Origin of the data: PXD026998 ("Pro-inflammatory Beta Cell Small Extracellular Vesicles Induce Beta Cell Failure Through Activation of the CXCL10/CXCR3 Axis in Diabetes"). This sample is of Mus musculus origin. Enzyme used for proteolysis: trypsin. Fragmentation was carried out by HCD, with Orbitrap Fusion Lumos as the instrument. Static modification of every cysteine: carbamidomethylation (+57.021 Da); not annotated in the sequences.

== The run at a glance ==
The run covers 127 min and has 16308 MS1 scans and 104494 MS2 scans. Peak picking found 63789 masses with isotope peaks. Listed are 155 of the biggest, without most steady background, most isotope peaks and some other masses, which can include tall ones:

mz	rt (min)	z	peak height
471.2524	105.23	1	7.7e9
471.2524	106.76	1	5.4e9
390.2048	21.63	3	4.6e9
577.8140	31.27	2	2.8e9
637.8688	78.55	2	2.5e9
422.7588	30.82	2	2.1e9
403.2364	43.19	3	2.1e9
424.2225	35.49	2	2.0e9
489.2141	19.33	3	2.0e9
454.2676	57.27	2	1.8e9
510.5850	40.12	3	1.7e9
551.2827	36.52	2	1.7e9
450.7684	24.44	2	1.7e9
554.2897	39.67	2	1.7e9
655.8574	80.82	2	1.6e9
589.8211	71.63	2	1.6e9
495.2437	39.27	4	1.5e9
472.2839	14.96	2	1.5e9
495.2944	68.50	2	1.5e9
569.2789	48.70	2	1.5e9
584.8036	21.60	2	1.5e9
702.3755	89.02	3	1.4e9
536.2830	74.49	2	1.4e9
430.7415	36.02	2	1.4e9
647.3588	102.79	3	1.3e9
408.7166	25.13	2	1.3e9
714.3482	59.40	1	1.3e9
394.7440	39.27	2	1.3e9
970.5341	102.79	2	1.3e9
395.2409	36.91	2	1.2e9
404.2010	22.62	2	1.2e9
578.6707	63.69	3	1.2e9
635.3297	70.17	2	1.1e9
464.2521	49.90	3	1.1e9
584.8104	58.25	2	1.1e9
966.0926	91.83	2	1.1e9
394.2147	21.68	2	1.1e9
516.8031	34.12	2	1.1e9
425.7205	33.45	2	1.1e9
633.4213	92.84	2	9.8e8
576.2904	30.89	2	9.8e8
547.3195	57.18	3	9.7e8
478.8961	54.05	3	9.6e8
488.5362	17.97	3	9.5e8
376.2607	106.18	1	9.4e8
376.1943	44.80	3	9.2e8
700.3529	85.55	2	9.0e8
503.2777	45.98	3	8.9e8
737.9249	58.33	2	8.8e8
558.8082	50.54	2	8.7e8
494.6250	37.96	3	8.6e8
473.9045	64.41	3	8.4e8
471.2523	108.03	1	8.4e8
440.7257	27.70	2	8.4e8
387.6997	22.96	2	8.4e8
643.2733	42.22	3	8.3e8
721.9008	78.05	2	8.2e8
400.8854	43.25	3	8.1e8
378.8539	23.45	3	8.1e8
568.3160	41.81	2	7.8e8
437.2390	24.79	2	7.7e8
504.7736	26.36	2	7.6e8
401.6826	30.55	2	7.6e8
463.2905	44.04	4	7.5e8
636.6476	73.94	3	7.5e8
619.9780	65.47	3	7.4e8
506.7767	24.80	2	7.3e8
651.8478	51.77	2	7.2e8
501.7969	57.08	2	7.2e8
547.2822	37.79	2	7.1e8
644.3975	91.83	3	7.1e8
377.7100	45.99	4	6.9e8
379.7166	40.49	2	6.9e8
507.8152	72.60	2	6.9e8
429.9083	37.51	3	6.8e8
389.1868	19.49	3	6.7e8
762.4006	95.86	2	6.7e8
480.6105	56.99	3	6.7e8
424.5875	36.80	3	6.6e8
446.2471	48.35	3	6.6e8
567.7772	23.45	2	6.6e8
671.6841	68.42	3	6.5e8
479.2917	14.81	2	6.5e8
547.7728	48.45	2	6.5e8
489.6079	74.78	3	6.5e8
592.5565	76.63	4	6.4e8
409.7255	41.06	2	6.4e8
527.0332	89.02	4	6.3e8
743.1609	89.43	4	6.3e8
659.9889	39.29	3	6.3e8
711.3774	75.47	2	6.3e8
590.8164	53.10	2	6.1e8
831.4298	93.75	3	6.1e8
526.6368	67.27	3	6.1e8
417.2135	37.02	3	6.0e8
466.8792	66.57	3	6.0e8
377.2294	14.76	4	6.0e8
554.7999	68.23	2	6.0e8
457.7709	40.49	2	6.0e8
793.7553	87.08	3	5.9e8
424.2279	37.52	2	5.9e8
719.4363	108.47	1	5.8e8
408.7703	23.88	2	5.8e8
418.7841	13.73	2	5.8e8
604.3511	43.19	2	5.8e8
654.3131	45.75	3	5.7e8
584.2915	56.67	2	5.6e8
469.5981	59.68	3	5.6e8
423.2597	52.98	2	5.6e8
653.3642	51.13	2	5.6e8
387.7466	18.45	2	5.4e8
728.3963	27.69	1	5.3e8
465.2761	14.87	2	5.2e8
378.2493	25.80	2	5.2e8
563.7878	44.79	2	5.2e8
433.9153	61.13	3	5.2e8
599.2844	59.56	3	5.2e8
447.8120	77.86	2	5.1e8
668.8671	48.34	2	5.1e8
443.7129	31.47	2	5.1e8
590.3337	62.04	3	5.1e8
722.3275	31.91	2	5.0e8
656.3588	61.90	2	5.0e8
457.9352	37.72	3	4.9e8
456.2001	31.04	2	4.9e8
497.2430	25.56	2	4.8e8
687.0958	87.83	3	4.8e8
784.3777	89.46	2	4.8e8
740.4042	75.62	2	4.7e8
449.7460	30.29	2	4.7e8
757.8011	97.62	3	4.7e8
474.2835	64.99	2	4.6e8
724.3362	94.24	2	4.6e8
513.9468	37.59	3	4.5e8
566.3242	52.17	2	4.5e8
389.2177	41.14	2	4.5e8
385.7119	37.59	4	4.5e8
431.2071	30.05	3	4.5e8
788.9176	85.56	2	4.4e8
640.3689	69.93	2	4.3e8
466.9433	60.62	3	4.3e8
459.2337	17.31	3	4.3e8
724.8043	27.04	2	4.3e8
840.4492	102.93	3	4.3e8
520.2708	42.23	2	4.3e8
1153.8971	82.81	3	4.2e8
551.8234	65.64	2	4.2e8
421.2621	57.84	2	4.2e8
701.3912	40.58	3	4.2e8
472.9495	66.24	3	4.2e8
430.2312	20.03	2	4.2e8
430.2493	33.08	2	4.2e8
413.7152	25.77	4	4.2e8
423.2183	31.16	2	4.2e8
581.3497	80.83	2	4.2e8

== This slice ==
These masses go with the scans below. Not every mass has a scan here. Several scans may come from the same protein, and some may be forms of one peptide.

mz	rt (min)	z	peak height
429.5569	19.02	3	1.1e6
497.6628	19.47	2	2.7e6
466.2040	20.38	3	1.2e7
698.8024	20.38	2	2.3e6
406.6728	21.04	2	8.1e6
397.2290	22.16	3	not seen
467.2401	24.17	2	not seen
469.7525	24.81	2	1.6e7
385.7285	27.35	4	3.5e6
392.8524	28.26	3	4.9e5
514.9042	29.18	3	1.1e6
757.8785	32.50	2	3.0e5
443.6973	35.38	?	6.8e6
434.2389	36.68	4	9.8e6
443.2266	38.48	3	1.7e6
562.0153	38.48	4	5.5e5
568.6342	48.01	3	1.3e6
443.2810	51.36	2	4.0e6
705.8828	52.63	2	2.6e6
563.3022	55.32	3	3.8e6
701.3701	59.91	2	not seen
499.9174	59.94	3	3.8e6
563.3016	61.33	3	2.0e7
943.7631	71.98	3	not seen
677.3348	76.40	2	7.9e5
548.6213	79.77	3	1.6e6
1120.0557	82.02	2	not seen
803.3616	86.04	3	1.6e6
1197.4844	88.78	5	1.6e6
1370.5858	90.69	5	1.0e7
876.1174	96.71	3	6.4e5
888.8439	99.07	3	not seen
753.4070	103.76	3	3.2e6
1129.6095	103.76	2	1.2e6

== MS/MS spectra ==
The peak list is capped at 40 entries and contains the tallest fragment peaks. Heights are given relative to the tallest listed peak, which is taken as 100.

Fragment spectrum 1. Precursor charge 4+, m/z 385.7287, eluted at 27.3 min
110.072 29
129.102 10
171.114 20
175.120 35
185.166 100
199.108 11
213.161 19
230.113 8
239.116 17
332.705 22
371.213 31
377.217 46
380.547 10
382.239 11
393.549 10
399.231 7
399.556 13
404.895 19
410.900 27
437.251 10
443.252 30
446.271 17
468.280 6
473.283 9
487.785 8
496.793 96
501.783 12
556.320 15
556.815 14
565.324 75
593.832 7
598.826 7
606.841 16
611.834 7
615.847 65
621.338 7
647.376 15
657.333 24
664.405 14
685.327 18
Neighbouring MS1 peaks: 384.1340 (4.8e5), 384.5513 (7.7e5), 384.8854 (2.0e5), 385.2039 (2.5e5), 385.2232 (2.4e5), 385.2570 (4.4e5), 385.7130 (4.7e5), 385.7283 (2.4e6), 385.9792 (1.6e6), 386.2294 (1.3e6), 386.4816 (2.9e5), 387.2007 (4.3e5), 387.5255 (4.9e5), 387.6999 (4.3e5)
Peak identities: y1 +R 175.120, y3 +HR 468.280, y5 +PV 664.405, y5^2 332.705, y6^2 +V 382.239, y7^2 +Q 446.271, y8^2 +T 496.793, y9^2 +H 565.324, y9^3 377.217, y10^2 +T 615.847, y10^3 410.900, y11^3 +P 443.252, b2 +LV 213.161, y5-NH3 647.376, y8-H2O^2 487.785, y9-H2O^2 556.320, y9-NH3^2 556.815, y10-H2O^2 606.841, a2 185.166, int PT-CO 171.114, int PT 199.108, int TQ 230.113, int TH 239.116, immonium H 110.072
Putative peptide: LVPTHTQVPVHRR (99%)
Protein: Sorting nexin-18 (Snx18, Q91ZR2)

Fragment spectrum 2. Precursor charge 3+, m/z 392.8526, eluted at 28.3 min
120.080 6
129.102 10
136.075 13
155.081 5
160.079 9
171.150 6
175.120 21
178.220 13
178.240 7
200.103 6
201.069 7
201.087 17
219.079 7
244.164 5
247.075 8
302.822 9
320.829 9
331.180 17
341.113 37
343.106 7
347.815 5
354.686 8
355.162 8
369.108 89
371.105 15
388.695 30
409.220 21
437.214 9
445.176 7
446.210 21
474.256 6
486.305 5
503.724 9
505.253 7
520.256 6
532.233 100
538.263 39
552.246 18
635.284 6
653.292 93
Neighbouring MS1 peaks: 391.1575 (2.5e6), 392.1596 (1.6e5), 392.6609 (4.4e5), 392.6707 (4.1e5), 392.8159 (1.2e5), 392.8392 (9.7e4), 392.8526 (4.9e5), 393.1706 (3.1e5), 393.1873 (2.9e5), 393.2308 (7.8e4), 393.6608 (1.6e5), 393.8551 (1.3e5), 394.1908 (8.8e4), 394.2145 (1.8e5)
Peak identities: y1 +R 175.120, y4 +GSW 505.253, y5^2 +R 331.180, y6^2 +D 388.695, y7^2 +D 446.210, y8^2 +D 503.724, y9^2 +G 532.233
Putative peptide: IGDDDRGSWR (99%)
Protein: Eukaryotic translation initiation factor 3 subunit A (Eif3a, P23116)

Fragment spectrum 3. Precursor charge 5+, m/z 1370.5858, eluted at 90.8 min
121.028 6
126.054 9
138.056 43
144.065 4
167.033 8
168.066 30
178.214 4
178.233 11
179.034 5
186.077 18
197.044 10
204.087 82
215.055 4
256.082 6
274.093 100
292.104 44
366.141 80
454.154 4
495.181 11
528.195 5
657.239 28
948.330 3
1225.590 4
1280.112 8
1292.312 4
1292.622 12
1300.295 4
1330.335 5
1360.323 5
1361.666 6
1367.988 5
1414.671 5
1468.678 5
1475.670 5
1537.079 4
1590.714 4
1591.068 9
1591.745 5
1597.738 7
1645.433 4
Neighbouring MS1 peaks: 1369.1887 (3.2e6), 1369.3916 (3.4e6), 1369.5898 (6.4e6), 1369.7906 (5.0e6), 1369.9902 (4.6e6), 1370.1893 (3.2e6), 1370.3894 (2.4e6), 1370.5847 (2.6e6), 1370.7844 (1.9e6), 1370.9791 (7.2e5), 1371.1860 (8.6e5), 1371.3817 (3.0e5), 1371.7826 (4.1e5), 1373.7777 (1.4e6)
Peak identities: no assignments
Putative peptide: no confident match

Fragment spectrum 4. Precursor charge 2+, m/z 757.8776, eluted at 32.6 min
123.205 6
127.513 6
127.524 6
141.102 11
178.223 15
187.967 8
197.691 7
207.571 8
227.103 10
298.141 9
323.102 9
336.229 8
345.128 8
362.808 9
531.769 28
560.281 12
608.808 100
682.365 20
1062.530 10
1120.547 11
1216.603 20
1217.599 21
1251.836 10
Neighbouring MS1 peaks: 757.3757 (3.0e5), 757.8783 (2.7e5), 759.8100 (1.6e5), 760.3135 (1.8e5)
Peak identities: y8 682.365, y12 1062.530, y12^2 531.769, y13^2 +G 560.281, y14 +P 1216.603, y14^2 608.808, b3 +APE 298.141, a2 141.102, int PE 227.103, y14+i 1217.599
Putative peptide: APEPGPPADGGPGAPAR picked at isotope +1 (90%)
Protein: Sorting nexin-18 (Snx18, Q91ZR2)

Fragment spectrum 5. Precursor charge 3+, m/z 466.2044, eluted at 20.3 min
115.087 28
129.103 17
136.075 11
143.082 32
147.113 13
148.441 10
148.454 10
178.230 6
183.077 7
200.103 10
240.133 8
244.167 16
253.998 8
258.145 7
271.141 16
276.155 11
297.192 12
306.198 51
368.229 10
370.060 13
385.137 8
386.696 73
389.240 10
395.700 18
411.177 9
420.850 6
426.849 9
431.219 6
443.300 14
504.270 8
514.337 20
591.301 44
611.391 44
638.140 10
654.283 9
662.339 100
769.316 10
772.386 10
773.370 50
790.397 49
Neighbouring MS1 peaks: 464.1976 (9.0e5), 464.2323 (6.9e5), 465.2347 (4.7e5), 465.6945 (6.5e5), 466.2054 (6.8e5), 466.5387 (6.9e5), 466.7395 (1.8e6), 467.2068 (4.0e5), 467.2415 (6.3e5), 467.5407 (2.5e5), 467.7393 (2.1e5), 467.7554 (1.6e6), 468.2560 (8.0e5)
Peak identities: y1 +K 147.113, y2 +E 276.155, y3 +L 389.240, y5 +DS 591.301, y1-H2O 129.103, y2-H2O 258.145
Putative peptide: LDCCAGQDSLEK picked at isotope +1 (85%)
Protein: Secernin-1 (Scrn1, Q9CZC8)

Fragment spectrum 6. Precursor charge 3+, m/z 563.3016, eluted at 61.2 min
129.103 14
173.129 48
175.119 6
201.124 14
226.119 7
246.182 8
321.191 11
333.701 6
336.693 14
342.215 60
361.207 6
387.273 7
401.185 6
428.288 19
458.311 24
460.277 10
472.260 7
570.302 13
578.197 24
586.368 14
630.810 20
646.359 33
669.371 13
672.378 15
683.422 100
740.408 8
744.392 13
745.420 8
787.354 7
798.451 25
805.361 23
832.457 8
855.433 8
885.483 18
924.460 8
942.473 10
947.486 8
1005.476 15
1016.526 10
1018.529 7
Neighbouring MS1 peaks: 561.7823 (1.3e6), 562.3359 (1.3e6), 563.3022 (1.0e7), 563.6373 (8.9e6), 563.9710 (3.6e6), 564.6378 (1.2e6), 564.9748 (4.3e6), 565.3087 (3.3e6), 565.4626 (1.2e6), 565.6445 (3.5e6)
Peak identities: y1 +R 175.119, y3 +VL 387.273, y4 +A 458.311, y5 +Q 586.368, y6 +P 683.422, y6^2 342.215, y7 +D 798.451, y8 +S 885.483, y9 +M 1016.526, y11^2 +PM(+15.99) 630.810, y13^2 +KV 744.392, b2 +TV 201.124, b4 +KV 428.288, b6 +PM(+15.99) 672.378, b6^2 336.693, b9 +MSD 1005.476, y6-NH3^2 333.701, a2 173.129, int PQ 226.119, int KVPM(+15.99) 472.260, int PM(+15.99)MSD 578.197
Putative peptide: TVKVPM(+15.99)MSDPQAVLR (99%)
Another precursor seems to contribute: GQREVVADSVWVDVK [z=3] - y2 246.182, y3 361.207, y4 460.277, b5 570.302, y5 646.359, b6 669.371, b7 740.408, y7 832.457, b8 855.433, b9 942.473, y8 947.486, y9 1018.529

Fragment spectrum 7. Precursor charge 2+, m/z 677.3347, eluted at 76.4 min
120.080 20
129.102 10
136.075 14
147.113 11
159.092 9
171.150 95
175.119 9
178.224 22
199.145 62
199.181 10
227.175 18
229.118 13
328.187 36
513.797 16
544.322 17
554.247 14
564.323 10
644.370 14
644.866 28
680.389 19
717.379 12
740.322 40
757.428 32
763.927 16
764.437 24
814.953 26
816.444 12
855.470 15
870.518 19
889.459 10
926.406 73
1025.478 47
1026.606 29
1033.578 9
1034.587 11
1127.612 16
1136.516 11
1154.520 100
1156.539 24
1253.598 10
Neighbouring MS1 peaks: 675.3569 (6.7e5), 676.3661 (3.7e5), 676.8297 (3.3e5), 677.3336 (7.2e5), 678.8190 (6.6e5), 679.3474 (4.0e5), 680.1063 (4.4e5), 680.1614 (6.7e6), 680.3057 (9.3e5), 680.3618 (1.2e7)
Peak identities: no assignments
Putative peptide: unassigned

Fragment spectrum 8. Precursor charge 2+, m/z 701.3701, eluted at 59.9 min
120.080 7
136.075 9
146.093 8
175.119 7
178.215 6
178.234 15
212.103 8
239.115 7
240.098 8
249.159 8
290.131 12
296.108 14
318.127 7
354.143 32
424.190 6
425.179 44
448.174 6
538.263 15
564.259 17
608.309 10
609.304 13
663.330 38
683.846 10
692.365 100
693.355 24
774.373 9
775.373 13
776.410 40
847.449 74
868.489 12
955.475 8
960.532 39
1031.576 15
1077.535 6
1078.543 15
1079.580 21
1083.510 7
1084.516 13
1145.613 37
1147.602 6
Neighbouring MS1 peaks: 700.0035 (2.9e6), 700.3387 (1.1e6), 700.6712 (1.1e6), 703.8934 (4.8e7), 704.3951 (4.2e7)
Peak identities: y1 +R 175.119, y5 564.259, y6 +V 663.330, y7 +I 776.410, y8 +A 847.449, y9 +L 960.532, y10 +A 1031.576, y11 +N 1145.613, b2-H2O 239.115, b2-NH3 240.098, b3-NH3 354.143, b4-H2O 424.190, b4-NH3 425.179, b5-NH3 538.263, b6-NH3 609.304, precursor-H2O^2 692.365
Putative peptide: QQNALAIVNSGMR (99%)

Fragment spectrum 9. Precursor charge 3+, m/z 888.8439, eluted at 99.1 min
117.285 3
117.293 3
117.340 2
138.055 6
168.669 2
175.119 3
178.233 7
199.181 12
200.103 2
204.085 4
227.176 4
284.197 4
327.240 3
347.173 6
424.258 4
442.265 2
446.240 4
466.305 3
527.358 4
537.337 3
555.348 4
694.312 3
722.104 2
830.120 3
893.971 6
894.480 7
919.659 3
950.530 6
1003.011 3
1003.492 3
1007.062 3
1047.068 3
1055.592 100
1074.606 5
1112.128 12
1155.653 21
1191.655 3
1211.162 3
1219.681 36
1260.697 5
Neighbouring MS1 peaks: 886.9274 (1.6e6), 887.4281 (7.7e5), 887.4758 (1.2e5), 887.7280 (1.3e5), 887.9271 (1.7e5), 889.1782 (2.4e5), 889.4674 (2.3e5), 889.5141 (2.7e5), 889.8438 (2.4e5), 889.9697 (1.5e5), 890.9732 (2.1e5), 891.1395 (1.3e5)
Peak identities: y1 +R 175.119, y15^2 893.971, y16^2 +L 950.530, y17^2 +L 1007.062, y18^2 +P 1055.592, y19^2 +L 1112.128, y20^2 +S 1155.653, y22^2 +GA 1219.681, b2 +LL 227.176, b3 +G 284.197, b5 +AS 442.265, b6 +L 555.348, y18-NH3^2 1047.068, y22-NH3^2 1211.162, b5-H2O 424.258, b6-H2O 537.337, a2 199.181, a6 527.358, y15^2+i 894.480
Putative peptide: LLGASLPLLSEEQLQLVMRGDLIR (90%)
Protein: Myb-binding protein 1A (Mybbp1a, Q7TPV4)

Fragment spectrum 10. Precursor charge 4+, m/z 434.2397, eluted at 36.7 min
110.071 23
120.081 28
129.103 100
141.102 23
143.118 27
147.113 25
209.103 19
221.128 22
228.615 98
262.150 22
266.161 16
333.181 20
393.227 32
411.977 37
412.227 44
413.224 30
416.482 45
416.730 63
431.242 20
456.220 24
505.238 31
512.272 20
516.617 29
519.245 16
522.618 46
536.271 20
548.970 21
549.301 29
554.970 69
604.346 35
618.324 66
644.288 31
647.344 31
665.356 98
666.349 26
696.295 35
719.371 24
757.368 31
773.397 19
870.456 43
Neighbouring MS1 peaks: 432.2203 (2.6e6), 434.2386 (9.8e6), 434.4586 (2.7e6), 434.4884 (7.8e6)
Peak identities: y1 +K 147.113, y3 +FH 431.242, y5 +PH 665.356, y5^2 333.181, y10^2 604.346, y13^3 +SRN(+0.98) 522.618, y14^3 +P 554.970, y14^4 416.482, y1-H2O 129.103, y2-H2O 266.161, a2 141.102, int PSRN(+0.98) 456.220, int PHFH 519.245, int PSRN(+0.98)GM 644.288, immonium H 110.071, immonium F 120.081, y14^4+i 416.730
Putative peptide: APSRN(+0.98)GMILKPHFHK (80%); alternatively APSR(+0.98)NGMILKPHFHK (10%)
The peaks do not settle the modification site.
Protein: Large ribosomal subunit protein eL13 (Rpl13, P47963)

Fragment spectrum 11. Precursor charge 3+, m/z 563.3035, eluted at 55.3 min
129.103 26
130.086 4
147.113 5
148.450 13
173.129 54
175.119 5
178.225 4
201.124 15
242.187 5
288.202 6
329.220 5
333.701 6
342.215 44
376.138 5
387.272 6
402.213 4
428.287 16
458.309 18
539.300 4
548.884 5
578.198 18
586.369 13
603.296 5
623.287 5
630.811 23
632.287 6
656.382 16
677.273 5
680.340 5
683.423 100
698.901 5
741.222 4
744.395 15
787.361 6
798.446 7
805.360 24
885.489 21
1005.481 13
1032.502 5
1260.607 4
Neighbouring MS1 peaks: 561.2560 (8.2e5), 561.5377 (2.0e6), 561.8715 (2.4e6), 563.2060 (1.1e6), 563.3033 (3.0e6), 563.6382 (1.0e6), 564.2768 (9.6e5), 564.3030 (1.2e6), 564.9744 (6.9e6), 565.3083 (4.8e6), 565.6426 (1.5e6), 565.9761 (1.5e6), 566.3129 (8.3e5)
The same precursor as scan 6, but 6 min earlier. A modification may sit on another residue here, which would move the fragments between the two sites. Recurring here: scan 6's y4, y5, y6, y6^2, y7, y8, y11^2 and y13^2.
Peak identities: y1 +R 175.119, y2 +L 288.202, y3 +V 387.272, y4 +A 458.309, y5 +Q 586.369, y6 +P 683.423, y6^2 342.215, y7 +D 798.446, y8 +S 885.489, y9 +M(+15.99) 1032.502, y11 +PM 1260.607, y11^2 630.811, y12^2 +V 680.340, y13^2 +K 744.395, b2 +TV 201.124, b3 +K 329.220, b4 +V 428.287, b6 +PM 656.382, b7^2 +M(+15.99) 402.213, b9 +SD 1005.481, y6-NH3^2 333.701, a2 173.129, int PMM(+15.99) 376.138, int PMM(+15.99)SD 578.198
Putative peptide: TVKVPMM(+15.99)SDPQAVLR (98%)

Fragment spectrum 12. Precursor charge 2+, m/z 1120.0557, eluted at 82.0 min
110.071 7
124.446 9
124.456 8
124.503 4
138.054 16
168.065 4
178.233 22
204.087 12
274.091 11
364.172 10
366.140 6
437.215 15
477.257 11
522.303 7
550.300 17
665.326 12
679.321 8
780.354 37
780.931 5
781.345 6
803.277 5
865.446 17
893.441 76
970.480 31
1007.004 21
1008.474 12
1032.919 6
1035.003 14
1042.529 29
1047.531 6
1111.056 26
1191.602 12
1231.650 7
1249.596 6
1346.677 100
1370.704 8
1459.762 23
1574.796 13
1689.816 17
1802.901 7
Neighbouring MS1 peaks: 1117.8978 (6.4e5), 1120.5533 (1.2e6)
Peak identities: y3 +HAH 364.172, y4 +L 477.257, y6 +SD 679.321, y9 +SEL 1008.474, y13 1346.677, y14 +L 1459.762, y15 +D 1574.796, y16 +D 1689.816, y17 +L 1802.901, y18^2 +H 970.480, y19^2 +E 1035.003, b4 437.215, b5 +L 550.300, b6 +D 665.326, b7 +D 780.354, b8 +L 893.441, b10 +PG 1047.531, b12 +AL 1231.650, b19^2 1007.004, b20^2 +A 1042.529, a5 522.303, a8 865.446, precursor-H2O^2 1111.056, immonium H 110.071
Putative peptide: AVEHLDDLPGALSELSDLHAH (99%)

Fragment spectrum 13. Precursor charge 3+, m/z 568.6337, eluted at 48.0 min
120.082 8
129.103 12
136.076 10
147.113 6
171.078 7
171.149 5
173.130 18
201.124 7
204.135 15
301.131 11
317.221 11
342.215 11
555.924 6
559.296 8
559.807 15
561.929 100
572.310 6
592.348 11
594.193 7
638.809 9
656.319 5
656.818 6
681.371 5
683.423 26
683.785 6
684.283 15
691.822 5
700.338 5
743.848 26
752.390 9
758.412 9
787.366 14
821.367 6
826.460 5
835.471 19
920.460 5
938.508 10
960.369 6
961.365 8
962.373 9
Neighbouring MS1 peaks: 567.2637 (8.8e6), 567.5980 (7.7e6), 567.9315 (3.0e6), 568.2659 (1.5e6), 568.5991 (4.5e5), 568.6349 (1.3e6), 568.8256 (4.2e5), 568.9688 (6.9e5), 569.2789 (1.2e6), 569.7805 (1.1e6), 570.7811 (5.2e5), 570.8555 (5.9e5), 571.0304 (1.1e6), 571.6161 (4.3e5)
Compared with scan 11, this peptide measures about 15.99 Da heavier. Shared peaks include scan 11's b2, y6 and y6^2. Moved by the same mass, divided by the ion's charge: scan 11's y11^2 to 638.809, y13^2 to 752.390.
Peak identities: y6 683.423, y6^2 342.215, y11^2 638.809, y13^2 +KV 752.390, b2 +TV 201.124, b13-NH3^2 700.338, a2 173.130
Putative peptide: TVKVPM(+15.99)M(+15.99)SDPQAVLR (60%)

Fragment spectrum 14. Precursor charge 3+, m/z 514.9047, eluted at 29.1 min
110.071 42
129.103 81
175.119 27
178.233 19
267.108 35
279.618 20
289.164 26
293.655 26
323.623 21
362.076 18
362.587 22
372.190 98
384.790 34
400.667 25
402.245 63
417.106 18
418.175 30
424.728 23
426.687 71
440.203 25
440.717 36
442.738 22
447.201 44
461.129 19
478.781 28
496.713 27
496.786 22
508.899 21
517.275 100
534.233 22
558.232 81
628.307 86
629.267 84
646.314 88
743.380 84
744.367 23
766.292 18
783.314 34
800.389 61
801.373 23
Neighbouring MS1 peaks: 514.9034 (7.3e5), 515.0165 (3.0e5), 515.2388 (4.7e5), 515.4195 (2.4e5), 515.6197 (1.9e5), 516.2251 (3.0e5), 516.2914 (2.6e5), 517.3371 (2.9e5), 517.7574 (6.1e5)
Peak identities: y1 +R 175.119, y2 +N 289.164, y3 +L 402.245, y4 +D 517.275, y5 +E 646.314, y6^2 +P 372.190, y7 +G 800.389, b2 +HE 267.108, b4 +YQ 558.232, b4^2 279.618, b5 +A 629.267, b7^2 +NG 400.667, y5-H2O 628.307, precursor-H2O^3 508.899, immonium H 110.071
Putative peptide: HEYQANGPEDLNR (99%)
Protein: Destrin (Dstn, Q9R0P5)

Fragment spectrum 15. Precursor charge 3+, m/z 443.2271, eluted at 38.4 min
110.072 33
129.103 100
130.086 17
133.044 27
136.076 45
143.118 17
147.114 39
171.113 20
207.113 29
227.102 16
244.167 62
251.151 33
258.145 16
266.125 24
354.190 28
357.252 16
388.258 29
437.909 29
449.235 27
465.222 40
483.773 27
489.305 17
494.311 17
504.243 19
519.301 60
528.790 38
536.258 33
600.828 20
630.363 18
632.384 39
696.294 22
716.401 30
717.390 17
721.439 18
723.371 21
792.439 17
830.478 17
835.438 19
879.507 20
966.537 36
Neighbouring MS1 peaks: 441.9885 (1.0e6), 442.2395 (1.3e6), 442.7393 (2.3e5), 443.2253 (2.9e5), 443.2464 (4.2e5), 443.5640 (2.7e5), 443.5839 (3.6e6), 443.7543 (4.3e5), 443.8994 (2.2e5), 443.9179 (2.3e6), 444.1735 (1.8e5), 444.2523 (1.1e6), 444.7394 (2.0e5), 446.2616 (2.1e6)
Peak identities: y1 +K 147.114, y3 +LQ 388.258, y4 +M 519.301, y5 +L 632.384, b2 +HQ 266.125, b4 +AQ 465.222, b5 +A 536.258, b6 +C 696.294, y1-H2O 129.103, y1-NH3 130.086, y2-NH3 258.145, immonium H 110.072, immonium C(cam) 133.044
Putative peptide: HQAQACLMLQK (99%)
Protein: Myb-binding protein 1A (Mybbp1a, Q7TPV4)
Another precursor seems to contribute: KYASSANLHLPK [z=3] - y2 244.167, y3 357.252, y4 494.311, y6 721.439, b8 835.438, y8 879.507, y9 966.537

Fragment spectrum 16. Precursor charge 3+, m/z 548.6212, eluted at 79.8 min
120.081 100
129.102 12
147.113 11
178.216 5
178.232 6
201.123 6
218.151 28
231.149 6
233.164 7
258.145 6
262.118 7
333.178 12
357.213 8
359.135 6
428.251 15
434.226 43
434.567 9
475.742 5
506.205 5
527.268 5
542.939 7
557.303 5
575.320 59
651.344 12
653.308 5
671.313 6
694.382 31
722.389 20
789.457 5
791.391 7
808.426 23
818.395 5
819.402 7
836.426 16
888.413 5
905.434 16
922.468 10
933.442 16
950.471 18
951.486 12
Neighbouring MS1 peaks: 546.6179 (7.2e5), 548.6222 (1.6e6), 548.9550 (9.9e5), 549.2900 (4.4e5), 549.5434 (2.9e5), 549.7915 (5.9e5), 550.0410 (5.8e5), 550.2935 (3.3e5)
Peak identities: y1 +K 147.113, y2 +A 218.151, y3 +D 333.178, y4 +T 434.226, y6 +FL 694.382, y7 +N 808.426, y8 +N 922.468, b2 +KE 258.145, b3 +V 357.213, b4 +A 428.251, b5 +F 575.320, b6 +F 722.389, b7 +N 836.426, b8 +N 950.471, b8^2 475.742, y1-H2O 129.102, y2-NH3 201.123, y7-NH3 791.391, y8-NH3 905.434, b5-H2O 557.303, b7-NH3 819.402, b8-NH3 933.442, precursor-NH3^3 542.939, int FN 262.118, immonium F 120.081
Putative peptide: KEVAFFNNFLTDAK (99%)
Protein: Serrate RNA effector molecule homolog (Srrt, Q99MR6)

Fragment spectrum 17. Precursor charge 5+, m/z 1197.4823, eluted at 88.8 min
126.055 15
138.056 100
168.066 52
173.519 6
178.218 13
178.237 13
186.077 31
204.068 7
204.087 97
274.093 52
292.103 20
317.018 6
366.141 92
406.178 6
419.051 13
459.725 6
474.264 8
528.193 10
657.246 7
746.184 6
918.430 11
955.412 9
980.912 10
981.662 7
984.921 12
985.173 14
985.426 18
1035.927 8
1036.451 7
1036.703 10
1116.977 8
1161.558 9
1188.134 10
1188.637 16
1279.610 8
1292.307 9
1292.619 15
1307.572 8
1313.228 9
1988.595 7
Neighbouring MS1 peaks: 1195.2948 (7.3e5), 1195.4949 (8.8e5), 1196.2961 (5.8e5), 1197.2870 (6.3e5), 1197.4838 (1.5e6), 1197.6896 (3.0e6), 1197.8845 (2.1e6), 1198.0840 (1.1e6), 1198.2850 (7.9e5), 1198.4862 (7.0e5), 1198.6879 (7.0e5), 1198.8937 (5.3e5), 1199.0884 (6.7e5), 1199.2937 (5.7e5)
Peak identities: no assignments
Putative peptide: no reliable match

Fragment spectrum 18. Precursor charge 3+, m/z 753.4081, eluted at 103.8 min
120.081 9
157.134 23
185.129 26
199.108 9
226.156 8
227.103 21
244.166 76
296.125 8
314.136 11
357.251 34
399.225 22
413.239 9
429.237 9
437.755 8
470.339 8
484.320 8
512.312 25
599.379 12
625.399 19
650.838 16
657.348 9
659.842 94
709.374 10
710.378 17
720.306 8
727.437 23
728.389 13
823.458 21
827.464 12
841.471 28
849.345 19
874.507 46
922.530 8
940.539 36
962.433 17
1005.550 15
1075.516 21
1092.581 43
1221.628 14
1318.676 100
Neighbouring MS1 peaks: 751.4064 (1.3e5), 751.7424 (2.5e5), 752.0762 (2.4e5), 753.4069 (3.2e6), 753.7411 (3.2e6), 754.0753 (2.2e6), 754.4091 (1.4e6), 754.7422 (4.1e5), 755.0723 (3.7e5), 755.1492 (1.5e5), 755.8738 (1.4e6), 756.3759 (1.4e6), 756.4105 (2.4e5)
Peak identities: y2 +PK 244.166, y3 +L 357.251, y4 +I 470.339, y5 +E 599.379, y6 +Q 727.437, y7 +F 874.507, y7^2 437.755, y8 +M 1005.550, y9 +S 1092.581, y10 +E 1221.628, y11 +P 1318.676, y11^2 659.842, y12^2 +V 709.374, b2 +AL 185.129, b4 +VD 399.225, b5 +I 512.312, b6 +L 625.399, b8 +SE 841.471, b9 +V 940.539, y2-H2O 226.156, y11-H2O^2 650.838, b8-H2O 823.458, b9-H2O 922.530, a2 157.134, int PE-CO 199.108, int PE 227.103, int PES-H2O 296.125, int PES 314.136, int DILS 429.237, int PESMFQ 720.306, immonium F 120.081
Putative peptide: ALVDILSEVPESMFQEILPK (99%)
Protein: Myb-binding protein 1A (Mybbp1a, Q7TPV4)

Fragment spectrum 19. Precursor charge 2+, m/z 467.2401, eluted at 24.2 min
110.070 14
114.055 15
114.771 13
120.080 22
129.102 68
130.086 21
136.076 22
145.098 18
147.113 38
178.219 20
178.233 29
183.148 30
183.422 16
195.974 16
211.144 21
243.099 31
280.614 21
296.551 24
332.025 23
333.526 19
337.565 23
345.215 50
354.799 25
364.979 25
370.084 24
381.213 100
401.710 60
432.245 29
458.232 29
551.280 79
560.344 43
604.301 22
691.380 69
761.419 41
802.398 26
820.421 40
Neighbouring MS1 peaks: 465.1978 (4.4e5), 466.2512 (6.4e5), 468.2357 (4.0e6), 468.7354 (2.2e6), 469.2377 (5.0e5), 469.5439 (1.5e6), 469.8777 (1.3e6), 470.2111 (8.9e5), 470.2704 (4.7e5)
Peak identities: y1 +K 147.113, y3 +PT 345.215, y4 +S 432.245, y5 +K 560.344, y6 +M 691.380, y7 +E 820.421, b1 +(+42.01)-A 114.055, b2 +E 243.099, y1-H2O 129.102, y1-NH3 130.086, y7-H2O 802.398, y7-H2O^2 401.710, precursor-H2O^2 458.232
Putative peptide: (+42.01)-AEMKSPTK (99%)
Protein: Myb-binding protein 1A (Mybbp1a, Q7TPV4)

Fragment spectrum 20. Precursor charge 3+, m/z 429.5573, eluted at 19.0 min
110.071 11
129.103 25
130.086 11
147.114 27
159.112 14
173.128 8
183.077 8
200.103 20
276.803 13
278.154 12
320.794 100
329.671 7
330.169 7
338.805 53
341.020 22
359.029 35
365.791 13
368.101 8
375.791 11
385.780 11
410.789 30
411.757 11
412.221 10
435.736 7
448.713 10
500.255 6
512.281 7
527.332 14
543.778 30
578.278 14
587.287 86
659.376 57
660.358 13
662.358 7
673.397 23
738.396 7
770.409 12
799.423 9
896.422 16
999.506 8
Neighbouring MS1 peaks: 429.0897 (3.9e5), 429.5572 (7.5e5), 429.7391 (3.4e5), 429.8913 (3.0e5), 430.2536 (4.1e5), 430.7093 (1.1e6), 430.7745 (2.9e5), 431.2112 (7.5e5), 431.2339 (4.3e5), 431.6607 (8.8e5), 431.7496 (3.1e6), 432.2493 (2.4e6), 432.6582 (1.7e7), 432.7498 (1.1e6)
Peak identities: y1 +K 147.114, y2 +M 278.154, y5 +REV 662.358, y6 +H 799.423, y7^2 +A 435.736, y8 +E 999.506, y8^2 500.255, y9^2 +S 543.778, y10^2 +S 587.287, y1-H2O 129.103, y1-NH3 130.086, y10-H2O^2 578.278, a2 173.128, immonium H 110.071
Putative peptide: ISSEAHREVMK (99%)
Protein: Xaa-Pro dipeptidase (Pepd, Q11136)

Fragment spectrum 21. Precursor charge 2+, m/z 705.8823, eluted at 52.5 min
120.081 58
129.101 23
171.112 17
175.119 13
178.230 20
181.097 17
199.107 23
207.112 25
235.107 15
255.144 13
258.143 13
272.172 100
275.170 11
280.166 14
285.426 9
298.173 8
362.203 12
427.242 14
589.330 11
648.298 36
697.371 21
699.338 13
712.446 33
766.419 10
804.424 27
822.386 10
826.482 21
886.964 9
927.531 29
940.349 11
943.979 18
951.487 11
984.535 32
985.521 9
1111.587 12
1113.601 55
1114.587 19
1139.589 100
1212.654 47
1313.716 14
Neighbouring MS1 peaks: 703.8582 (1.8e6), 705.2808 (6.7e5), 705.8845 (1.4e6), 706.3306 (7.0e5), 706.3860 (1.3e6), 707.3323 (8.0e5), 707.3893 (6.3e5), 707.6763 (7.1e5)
Peak identities: y2 +QK 275.170, y6 712.446, y7 +N 826.482, y8 +T 927.531, y10 +GE 1113.601, y11 +V 1212.654, y12 +T 1313.716, b2 +PT 199.107, b3 +V 298.173, b7 699.338, y1-H2O 129.101, y2-NH3 258.143, b2-H2O 181.097, b3-H2O 280.166, a2 171.112, precursor-NH3^2 697.371
Putative peptide: PTVGETNPLNIQK (99%)

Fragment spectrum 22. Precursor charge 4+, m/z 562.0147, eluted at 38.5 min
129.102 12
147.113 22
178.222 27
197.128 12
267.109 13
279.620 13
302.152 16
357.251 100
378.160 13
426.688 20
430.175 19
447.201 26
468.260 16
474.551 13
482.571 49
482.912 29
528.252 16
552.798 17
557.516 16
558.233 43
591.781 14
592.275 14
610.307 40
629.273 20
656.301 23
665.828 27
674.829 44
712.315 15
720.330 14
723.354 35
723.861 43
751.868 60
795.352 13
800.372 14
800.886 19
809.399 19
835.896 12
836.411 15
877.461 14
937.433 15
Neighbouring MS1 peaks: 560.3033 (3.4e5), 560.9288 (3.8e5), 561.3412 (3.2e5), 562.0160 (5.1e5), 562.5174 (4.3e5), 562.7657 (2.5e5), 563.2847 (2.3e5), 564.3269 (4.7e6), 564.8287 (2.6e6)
Against scan 14, the neutral mass is about 702.34 Da heavier. Recurring here: scan 14's b2, b4, b4^2 and b5. Moved by the same mass, divided by the ion's charge: that scan's y1 to 877.461 (y7 here), y6^2 to 723.354 (y12^2 here).
Peak identities: y1 +K 147.113, y7 877.461, y9^2 +LN 552.798, y10^2 +D 610.307, y11^2 +E 674.829, y12^2 +P 723.354, y12^3 482.571, y13^2 +G 751.868, b2 +HE 267.109, b3 +Y 430.175, b4 +Q 558.233, b4^2 279.620, b5 +A 629.273, y1-H2O 129.102, y11-H2O^2 665.828, y14-NH3^2 800.372, y15-NH3^2 835.896, precursor-H2O^4 557.516, y12^2+i 723.861
Putative peptide: HEYQANGPEDLNRTCIAEK (99%)
Protein: Destrin (Dstn, Q9R0P5)

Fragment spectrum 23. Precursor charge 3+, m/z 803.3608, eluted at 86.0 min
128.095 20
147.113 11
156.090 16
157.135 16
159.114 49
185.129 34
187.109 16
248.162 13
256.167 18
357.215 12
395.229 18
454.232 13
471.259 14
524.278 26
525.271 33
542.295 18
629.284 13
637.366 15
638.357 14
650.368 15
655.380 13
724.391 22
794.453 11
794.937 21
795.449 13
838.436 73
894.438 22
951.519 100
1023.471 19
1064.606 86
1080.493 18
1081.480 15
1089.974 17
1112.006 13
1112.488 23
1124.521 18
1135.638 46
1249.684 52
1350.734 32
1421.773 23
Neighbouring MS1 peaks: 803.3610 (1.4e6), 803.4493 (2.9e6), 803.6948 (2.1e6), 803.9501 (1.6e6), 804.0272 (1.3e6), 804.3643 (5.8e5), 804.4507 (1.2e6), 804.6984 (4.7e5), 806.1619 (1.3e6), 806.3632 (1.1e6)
Peak identities: no assignments
Putative peptide: no peptide assigned

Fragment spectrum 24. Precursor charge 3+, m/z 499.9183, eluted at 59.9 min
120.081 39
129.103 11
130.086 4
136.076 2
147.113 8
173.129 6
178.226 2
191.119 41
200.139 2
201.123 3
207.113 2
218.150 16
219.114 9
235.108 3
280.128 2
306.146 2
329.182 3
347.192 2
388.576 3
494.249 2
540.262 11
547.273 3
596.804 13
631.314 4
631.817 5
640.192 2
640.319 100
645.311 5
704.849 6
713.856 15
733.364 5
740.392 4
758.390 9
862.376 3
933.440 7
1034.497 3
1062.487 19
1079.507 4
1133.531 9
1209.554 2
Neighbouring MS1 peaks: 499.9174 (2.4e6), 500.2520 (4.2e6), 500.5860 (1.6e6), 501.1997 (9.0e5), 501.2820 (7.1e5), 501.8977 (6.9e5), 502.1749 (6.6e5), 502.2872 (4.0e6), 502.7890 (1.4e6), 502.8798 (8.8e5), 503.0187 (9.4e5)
Peak identities: y1 +K 147.113, y2 +A 218.150, y3 +E 347.192, y5 +AE 547.273, y9 1079.507, y9^2 540.262, y10^2 +I 596.804, y11^2 +S 640.319, y12^2 +F 713.856, b2 +AF 219.114, b3 +S 306.146, y1-H2O 129.103, y1-NH3 130.086, y2-H2O 200.139, y2-NH3 201.123, y3-H2O 329.182, y9-NH3 1062.487, y11-H2O^2 631.314, y12-H2O^2 704.849, b10-H2O 1133.531, a2 191.119, int FS-CO 207.113, int FS 235.108, immonium F 120.081, y11-H2O^2+i 631.817
Putative peptide: AFSINFRDAEEAK (99%)

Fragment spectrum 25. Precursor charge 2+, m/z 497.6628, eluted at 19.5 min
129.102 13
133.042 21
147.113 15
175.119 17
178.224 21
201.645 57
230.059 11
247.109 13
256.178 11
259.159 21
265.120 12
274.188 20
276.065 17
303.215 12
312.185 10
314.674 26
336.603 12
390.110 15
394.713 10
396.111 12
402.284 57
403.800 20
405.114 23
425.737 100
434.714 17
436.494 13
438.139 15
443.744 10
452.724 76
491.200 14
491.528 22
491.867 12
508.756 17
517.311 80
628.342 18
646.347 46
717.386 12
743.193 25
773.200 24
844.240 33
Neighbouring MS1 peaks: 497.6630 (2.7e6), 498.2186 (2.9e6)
Peak identities: no assignments
Putative peptide: unassigned

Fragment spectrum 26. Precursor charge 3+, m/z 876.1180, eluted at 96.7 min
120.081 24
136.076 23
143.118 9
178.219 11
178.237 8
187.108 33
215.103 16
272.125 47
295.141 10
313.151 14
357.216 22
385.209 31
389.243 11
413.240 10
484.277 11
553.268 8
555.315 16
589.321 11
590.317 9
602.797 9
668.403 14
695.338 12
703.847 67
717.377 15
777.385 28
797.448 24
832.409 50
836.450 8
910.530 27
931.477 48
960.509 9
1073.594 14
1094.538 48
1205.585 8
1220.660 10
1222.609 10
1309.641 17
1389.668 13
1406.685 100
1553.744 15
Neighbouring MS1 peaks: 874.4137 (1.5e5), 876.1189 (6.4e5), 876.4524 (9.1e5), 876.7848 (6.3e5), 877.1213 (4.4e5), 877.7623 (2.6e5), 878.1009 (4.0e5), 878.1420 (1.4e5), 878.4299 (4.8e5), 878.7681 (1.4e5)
Peak identities: y3 +LEK 389.243, y5 +AE 589.321, y6 +Q 717.377, y7 +D 832.409, y8 +V 931.477, y9 +Y 1094.538, y10 +Q 1222.609, y11 +S 1309.641, y12 +P 1406.685, y12^2 703.847, y13 +F 1553.744, y13^2 777.385, b2 +DV 215.103, b3 +G 272.125, b4 +I 385.209, b5 +V 484.277, b6 +A 555.315, b7 +L 668.403, b8 +E 797.448, b9 +I 910.530, b10 +Y 1073.594, b11 +F 1220.660, y10-NH3 1205.585, y10-H2O^2 602.797, y12-NH3 1389.668, y12-NH3^2 695.338, a2 187.108, a4 357.216, int PSQ-H2O 295.141, int PSQ 313.151, int VALE 413.240, int EIYF 553.268, immonium F 120.081, immonium Y 136.076
Putative peptide: DVGIVALEIYFPSQYVDQAELEK (99%)
Protein: Hydroxymethylglutaryl-CoA synthase, cytoplasmic (Hmgcs1, Q8JZK9)

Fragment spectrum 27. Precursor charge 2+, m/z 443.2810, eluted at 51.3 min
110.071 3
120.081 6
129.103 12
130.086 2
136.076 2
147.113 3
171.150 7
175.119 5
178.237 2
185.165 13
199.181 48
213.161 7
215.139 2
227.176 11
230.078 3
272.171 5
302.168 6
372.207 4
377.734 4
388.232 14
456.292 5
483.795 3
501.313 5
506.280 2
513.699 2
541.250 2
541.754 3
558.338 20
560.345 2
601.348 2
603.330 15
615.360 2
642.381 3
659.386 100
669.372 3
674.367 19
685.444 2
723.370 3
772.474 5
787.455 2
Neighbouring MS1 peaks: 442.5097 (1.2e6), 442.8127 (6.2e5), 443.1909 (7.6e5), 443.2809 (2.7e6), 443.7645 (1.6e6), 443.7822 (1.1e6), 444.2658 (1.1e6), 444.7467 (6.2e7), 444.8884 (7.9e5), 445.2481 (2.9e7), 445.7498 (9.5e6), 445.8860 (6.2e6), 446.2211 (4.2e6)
Peak identities: y1 +R 175.119, y4 +GVG 388.232, y5 +L 501.313, y6 +G 558.338, y7 +T 659.386, y8 +I 772.474, b2 +LI 227.176, y8-H2O^2 377.734, a2 199.181, int IT 215.139
Putative peptide: LITGLGVGR (99%)
Protein: Myb-binding protein 1A (Mybbp1a, Q7TPV4)

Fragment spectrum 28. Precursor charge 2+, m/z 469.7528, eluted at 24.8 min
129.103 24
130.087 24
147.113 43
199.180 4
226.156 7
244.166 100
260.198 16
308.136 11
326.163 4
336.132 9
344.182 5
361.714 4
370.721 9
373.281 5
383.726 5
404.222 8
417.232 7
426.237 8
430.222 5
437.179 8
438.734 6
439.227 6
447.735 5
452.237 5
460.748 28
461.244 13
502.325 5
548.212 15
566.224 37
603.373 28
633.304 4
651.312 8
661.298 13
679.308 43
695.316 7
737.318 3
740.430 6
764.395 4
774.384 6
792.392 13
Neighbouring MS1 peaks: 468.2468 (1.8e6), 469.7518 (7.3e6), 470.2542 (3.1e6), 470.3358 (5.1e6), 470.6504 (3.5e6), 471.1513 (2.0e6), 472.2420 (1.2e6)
Peak identities: y1 +K 147.113, y2 +L 260.198, y3 +L 373.281, y4 +E 502.325, b4 437.179, b5 +E 566.224, b6 +L 679.308, b7 +L 792.392, y1-H2O 129.103, y1-NH3 130.087, b5-H2O 548.212, b6-H2O 661.298, b7-H2O 774.384, a6 651.312, a7 764.395, precursor-H2O^2 460.748, precursor-NH3^2 461.244
Putative peptide: (+26.02)-HSDAELLK (90%)
Protein: DNA primase large subunit (Prim2, P33610)

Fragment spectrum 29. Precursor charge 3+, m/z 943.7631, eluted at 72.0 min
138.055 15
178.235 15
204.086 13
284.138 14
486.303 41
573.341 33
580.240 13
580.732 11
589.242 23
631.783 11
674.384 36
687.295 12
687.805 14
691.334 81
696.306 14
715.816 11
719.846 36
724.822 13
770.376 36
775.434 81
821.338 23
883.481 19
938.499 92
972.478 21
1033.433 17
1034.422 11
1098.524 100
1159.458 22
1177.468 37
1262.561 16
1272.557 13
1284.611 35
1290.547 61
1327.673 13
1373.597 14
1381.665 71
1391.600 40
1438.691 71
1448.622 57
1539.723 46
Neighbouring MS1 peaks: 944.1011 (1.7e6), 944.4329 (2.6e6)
Peak identities: y4 486.303, y5 +S 573.341, y6 +T 674.384, y7 +T 775.434, y8 +Y 938.499, y9 +C 1098.524, y10 +W 1284.611, y11 +P 1381.665, y11^2 691.334, y12 +G 1438.691, y12^2 719.846, y13 +T 1539.723, y13^2 770.376, b6 821.338, b8 +PD 1033.433, b10 +GS 1177.468, b10^2 589.242, b11 +I 1290.547, b12 +T 1391.600, b12^2 696.306, b13 +G 1448.622, b13^2 724.822, b10-H2O 1159.458, b10-H2O^2 580.240, b10-NH3^2 580.732, b11-H2O 1272.557, b12-H2O 1373.597, b12-H2O^2 687.295, b12-NH3^2 687.805, b13-H2O^2 715.816, b22-H2O^2 1262.561, int PW 284.138
Putative peptide: ENFCRNPDGSITGPWCYTTSPTLR (99%)

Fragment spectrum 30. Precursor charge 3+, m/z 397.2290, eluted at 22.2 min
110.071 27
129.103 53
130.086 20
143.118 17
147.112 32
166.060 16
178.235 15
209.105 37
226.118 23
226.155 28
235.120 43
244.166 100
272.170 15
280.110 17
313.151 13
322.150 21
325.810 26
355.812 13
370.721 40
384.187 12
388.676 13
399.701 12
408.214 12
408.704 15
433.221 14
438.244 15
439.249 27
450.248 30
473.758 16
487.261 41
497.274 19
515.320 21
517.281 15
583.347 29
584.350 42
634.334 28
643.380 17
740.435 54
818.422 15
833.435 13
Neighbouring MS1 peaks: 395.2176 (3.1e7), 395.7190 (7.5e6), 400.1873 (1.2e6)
Peak identities: y1 +K 147.112, y2 +P 244.166, y5 +SAL 515.320, y6 +Q 643.380, y7 +P 740.435, y7^2 370.721, y8^2 +H 439.249, b4 450.248, b8 833.435, b9^2 +L 473.758, y1-H2O 129.103, y1-NH3 130.086, y2-H2O 226.155, b4-NH3 433.221, b8-H2O^2 408.214, b8-NH3^2 408.704, int PQ 226.118, int PH 235.120, int PQS 313.151, int SPH 322.150, int PQSA 384.187, int PQSAL 497.274, immonium H 110.071
Putative peptide: KSPHPQSALPK (99%)
Protein: Myb-binding protein 1A (Mybbp1a, Q7TPV4)

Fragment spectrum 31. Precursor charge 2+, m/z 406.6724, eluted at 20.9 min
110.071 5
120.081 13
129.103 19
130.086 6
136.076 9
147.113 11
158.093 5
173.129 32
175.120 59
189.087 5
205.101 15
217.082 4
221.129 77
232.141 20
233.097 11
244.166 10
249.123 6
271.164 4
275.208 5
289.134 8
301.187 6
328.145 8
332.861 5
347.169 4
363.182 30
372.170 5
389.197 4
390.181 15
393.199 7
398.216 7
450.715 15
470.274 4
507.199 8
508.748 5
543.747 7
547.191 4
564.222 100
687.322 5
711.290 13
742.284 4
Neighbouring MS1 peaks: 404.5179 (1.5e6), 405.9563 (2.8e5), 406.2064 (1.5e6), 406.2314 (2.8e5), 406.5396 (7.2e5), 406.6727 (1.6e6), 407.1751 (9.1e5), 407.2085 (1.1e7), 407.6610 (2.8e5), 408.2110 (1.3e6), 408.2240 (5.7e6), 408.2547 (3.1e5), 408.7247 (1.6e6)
Peak identities: y1 +R 175.120, y2 +G 232.141, y3 +D 347.169, y4 +C 507.199, y5 +G 564.222, y6 +F 711.290, b2 +TF 249.123, y1-NH3 158.093, y5-NH3 547.191, a2 221.129, immonium F 120.081
Putative peptide: TFGCDGR (99%)

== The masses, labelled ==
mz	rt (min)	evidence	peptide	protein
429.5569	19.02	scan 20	ISSEAHREVMK	Pepd
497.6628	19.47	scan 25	unknown	-
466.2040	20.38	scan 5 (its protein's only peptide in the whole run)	LDCCAGQDSLEK picked at isotope +1	Scrn1 (rests on one peptide)
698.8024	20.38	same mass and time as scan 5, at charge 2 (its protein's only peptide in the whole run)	LDCCAGQDSLEK picked at isotope +1	Scrn1 (rests on one peptide)
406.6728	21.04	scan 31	TFGCDGR	-
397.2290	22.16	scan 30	KSPHPQSALPK	Mybbp1a
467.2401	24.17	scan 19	(+42.01)-AEMKSPTK	Mybbp1a
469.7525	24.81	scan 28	(+26.02)-HSDAELLK	Prim2
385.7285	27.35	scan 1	LVPTHTQVPVHRR	Snx18
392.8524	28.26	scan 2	IGDDDRGSWR	Eif3a
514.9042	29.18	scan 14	HEYQANGPEDLNR	Dstn
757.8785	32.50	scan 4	APEPGPPADGGPGAPAR picked at isotope +1	Snx18
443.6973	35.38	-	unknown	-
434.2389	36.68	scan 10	APSRN(+0.98)GMILKPHFHK (site uncertain)	Rpl13
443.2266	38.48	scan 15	HQAQACLMLQK	Mybbp1a
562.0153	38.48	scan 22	HEYQANGPEDLNRTCIAEK	Dstn
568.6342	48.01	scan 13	TVKVPM(+15.99)M(+15.99)SDPQAVLR (uncertain)	-
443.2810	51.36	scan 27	LITGLGVGR	Mybbp1a
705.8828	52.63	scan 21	PTVGETNPLNIQK	-
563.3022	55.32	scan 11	TVKVPMM(+15.99)SDPQAVLR	-
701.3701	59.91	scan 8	QQNALAIVNSGMR	-
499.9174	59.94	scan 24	AFSINFRDAEEAK	-
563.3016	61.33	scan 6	TVKVPM(+15.99)MSDPQAVLR	-
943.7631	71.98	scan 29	ENFCRNPDGSITGPWCYTTSPTLR	-
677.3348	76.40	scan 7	unknown	-
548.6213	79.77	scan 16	KEVAFFNNFLTDAK	Srrt
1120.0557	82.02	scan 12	AVEHLDDLPGALSELSDLHAH	-
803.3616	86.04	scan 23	unknown	-
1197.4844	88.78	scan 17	unknown	-
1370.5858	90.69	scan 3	unknown	-
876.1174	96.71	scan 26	DVGIVALEIYFPSQYVDQAELEK	Hmgcs1
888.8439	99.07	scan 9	LLGASLPLLSEEQLQLVMRGDLIR	Mybbp1a
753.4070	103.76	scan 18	ALVDILSEVPESMFQEILPK	Mybbp1a
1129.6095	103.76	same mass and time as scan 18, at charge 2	ALVDILSEVPESMFQEILPK	Mybbp1a

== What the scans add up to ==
- Scans 1 and 4: 2 peptides of Sorting nexin-18 (Snx18, Q91ZR2). These scans cover residues 61-77 and 290-302 of its 614 residues.
- Scans 9, 15, 18, 19, 27 and 30: 6 peptides of Myb-binding protein 1A (Mybbp1a, Q7TPV4). These scans cover residues 2-9, 75-83, 178-197, 306-329, 1023-1033 and 1302-1312 of its 1344 residues.
- Scans 14 and 22: 2 peptides of Destrin (Dstn, Q9R0P5). These scans cover residues 133-151 of its 165 residues.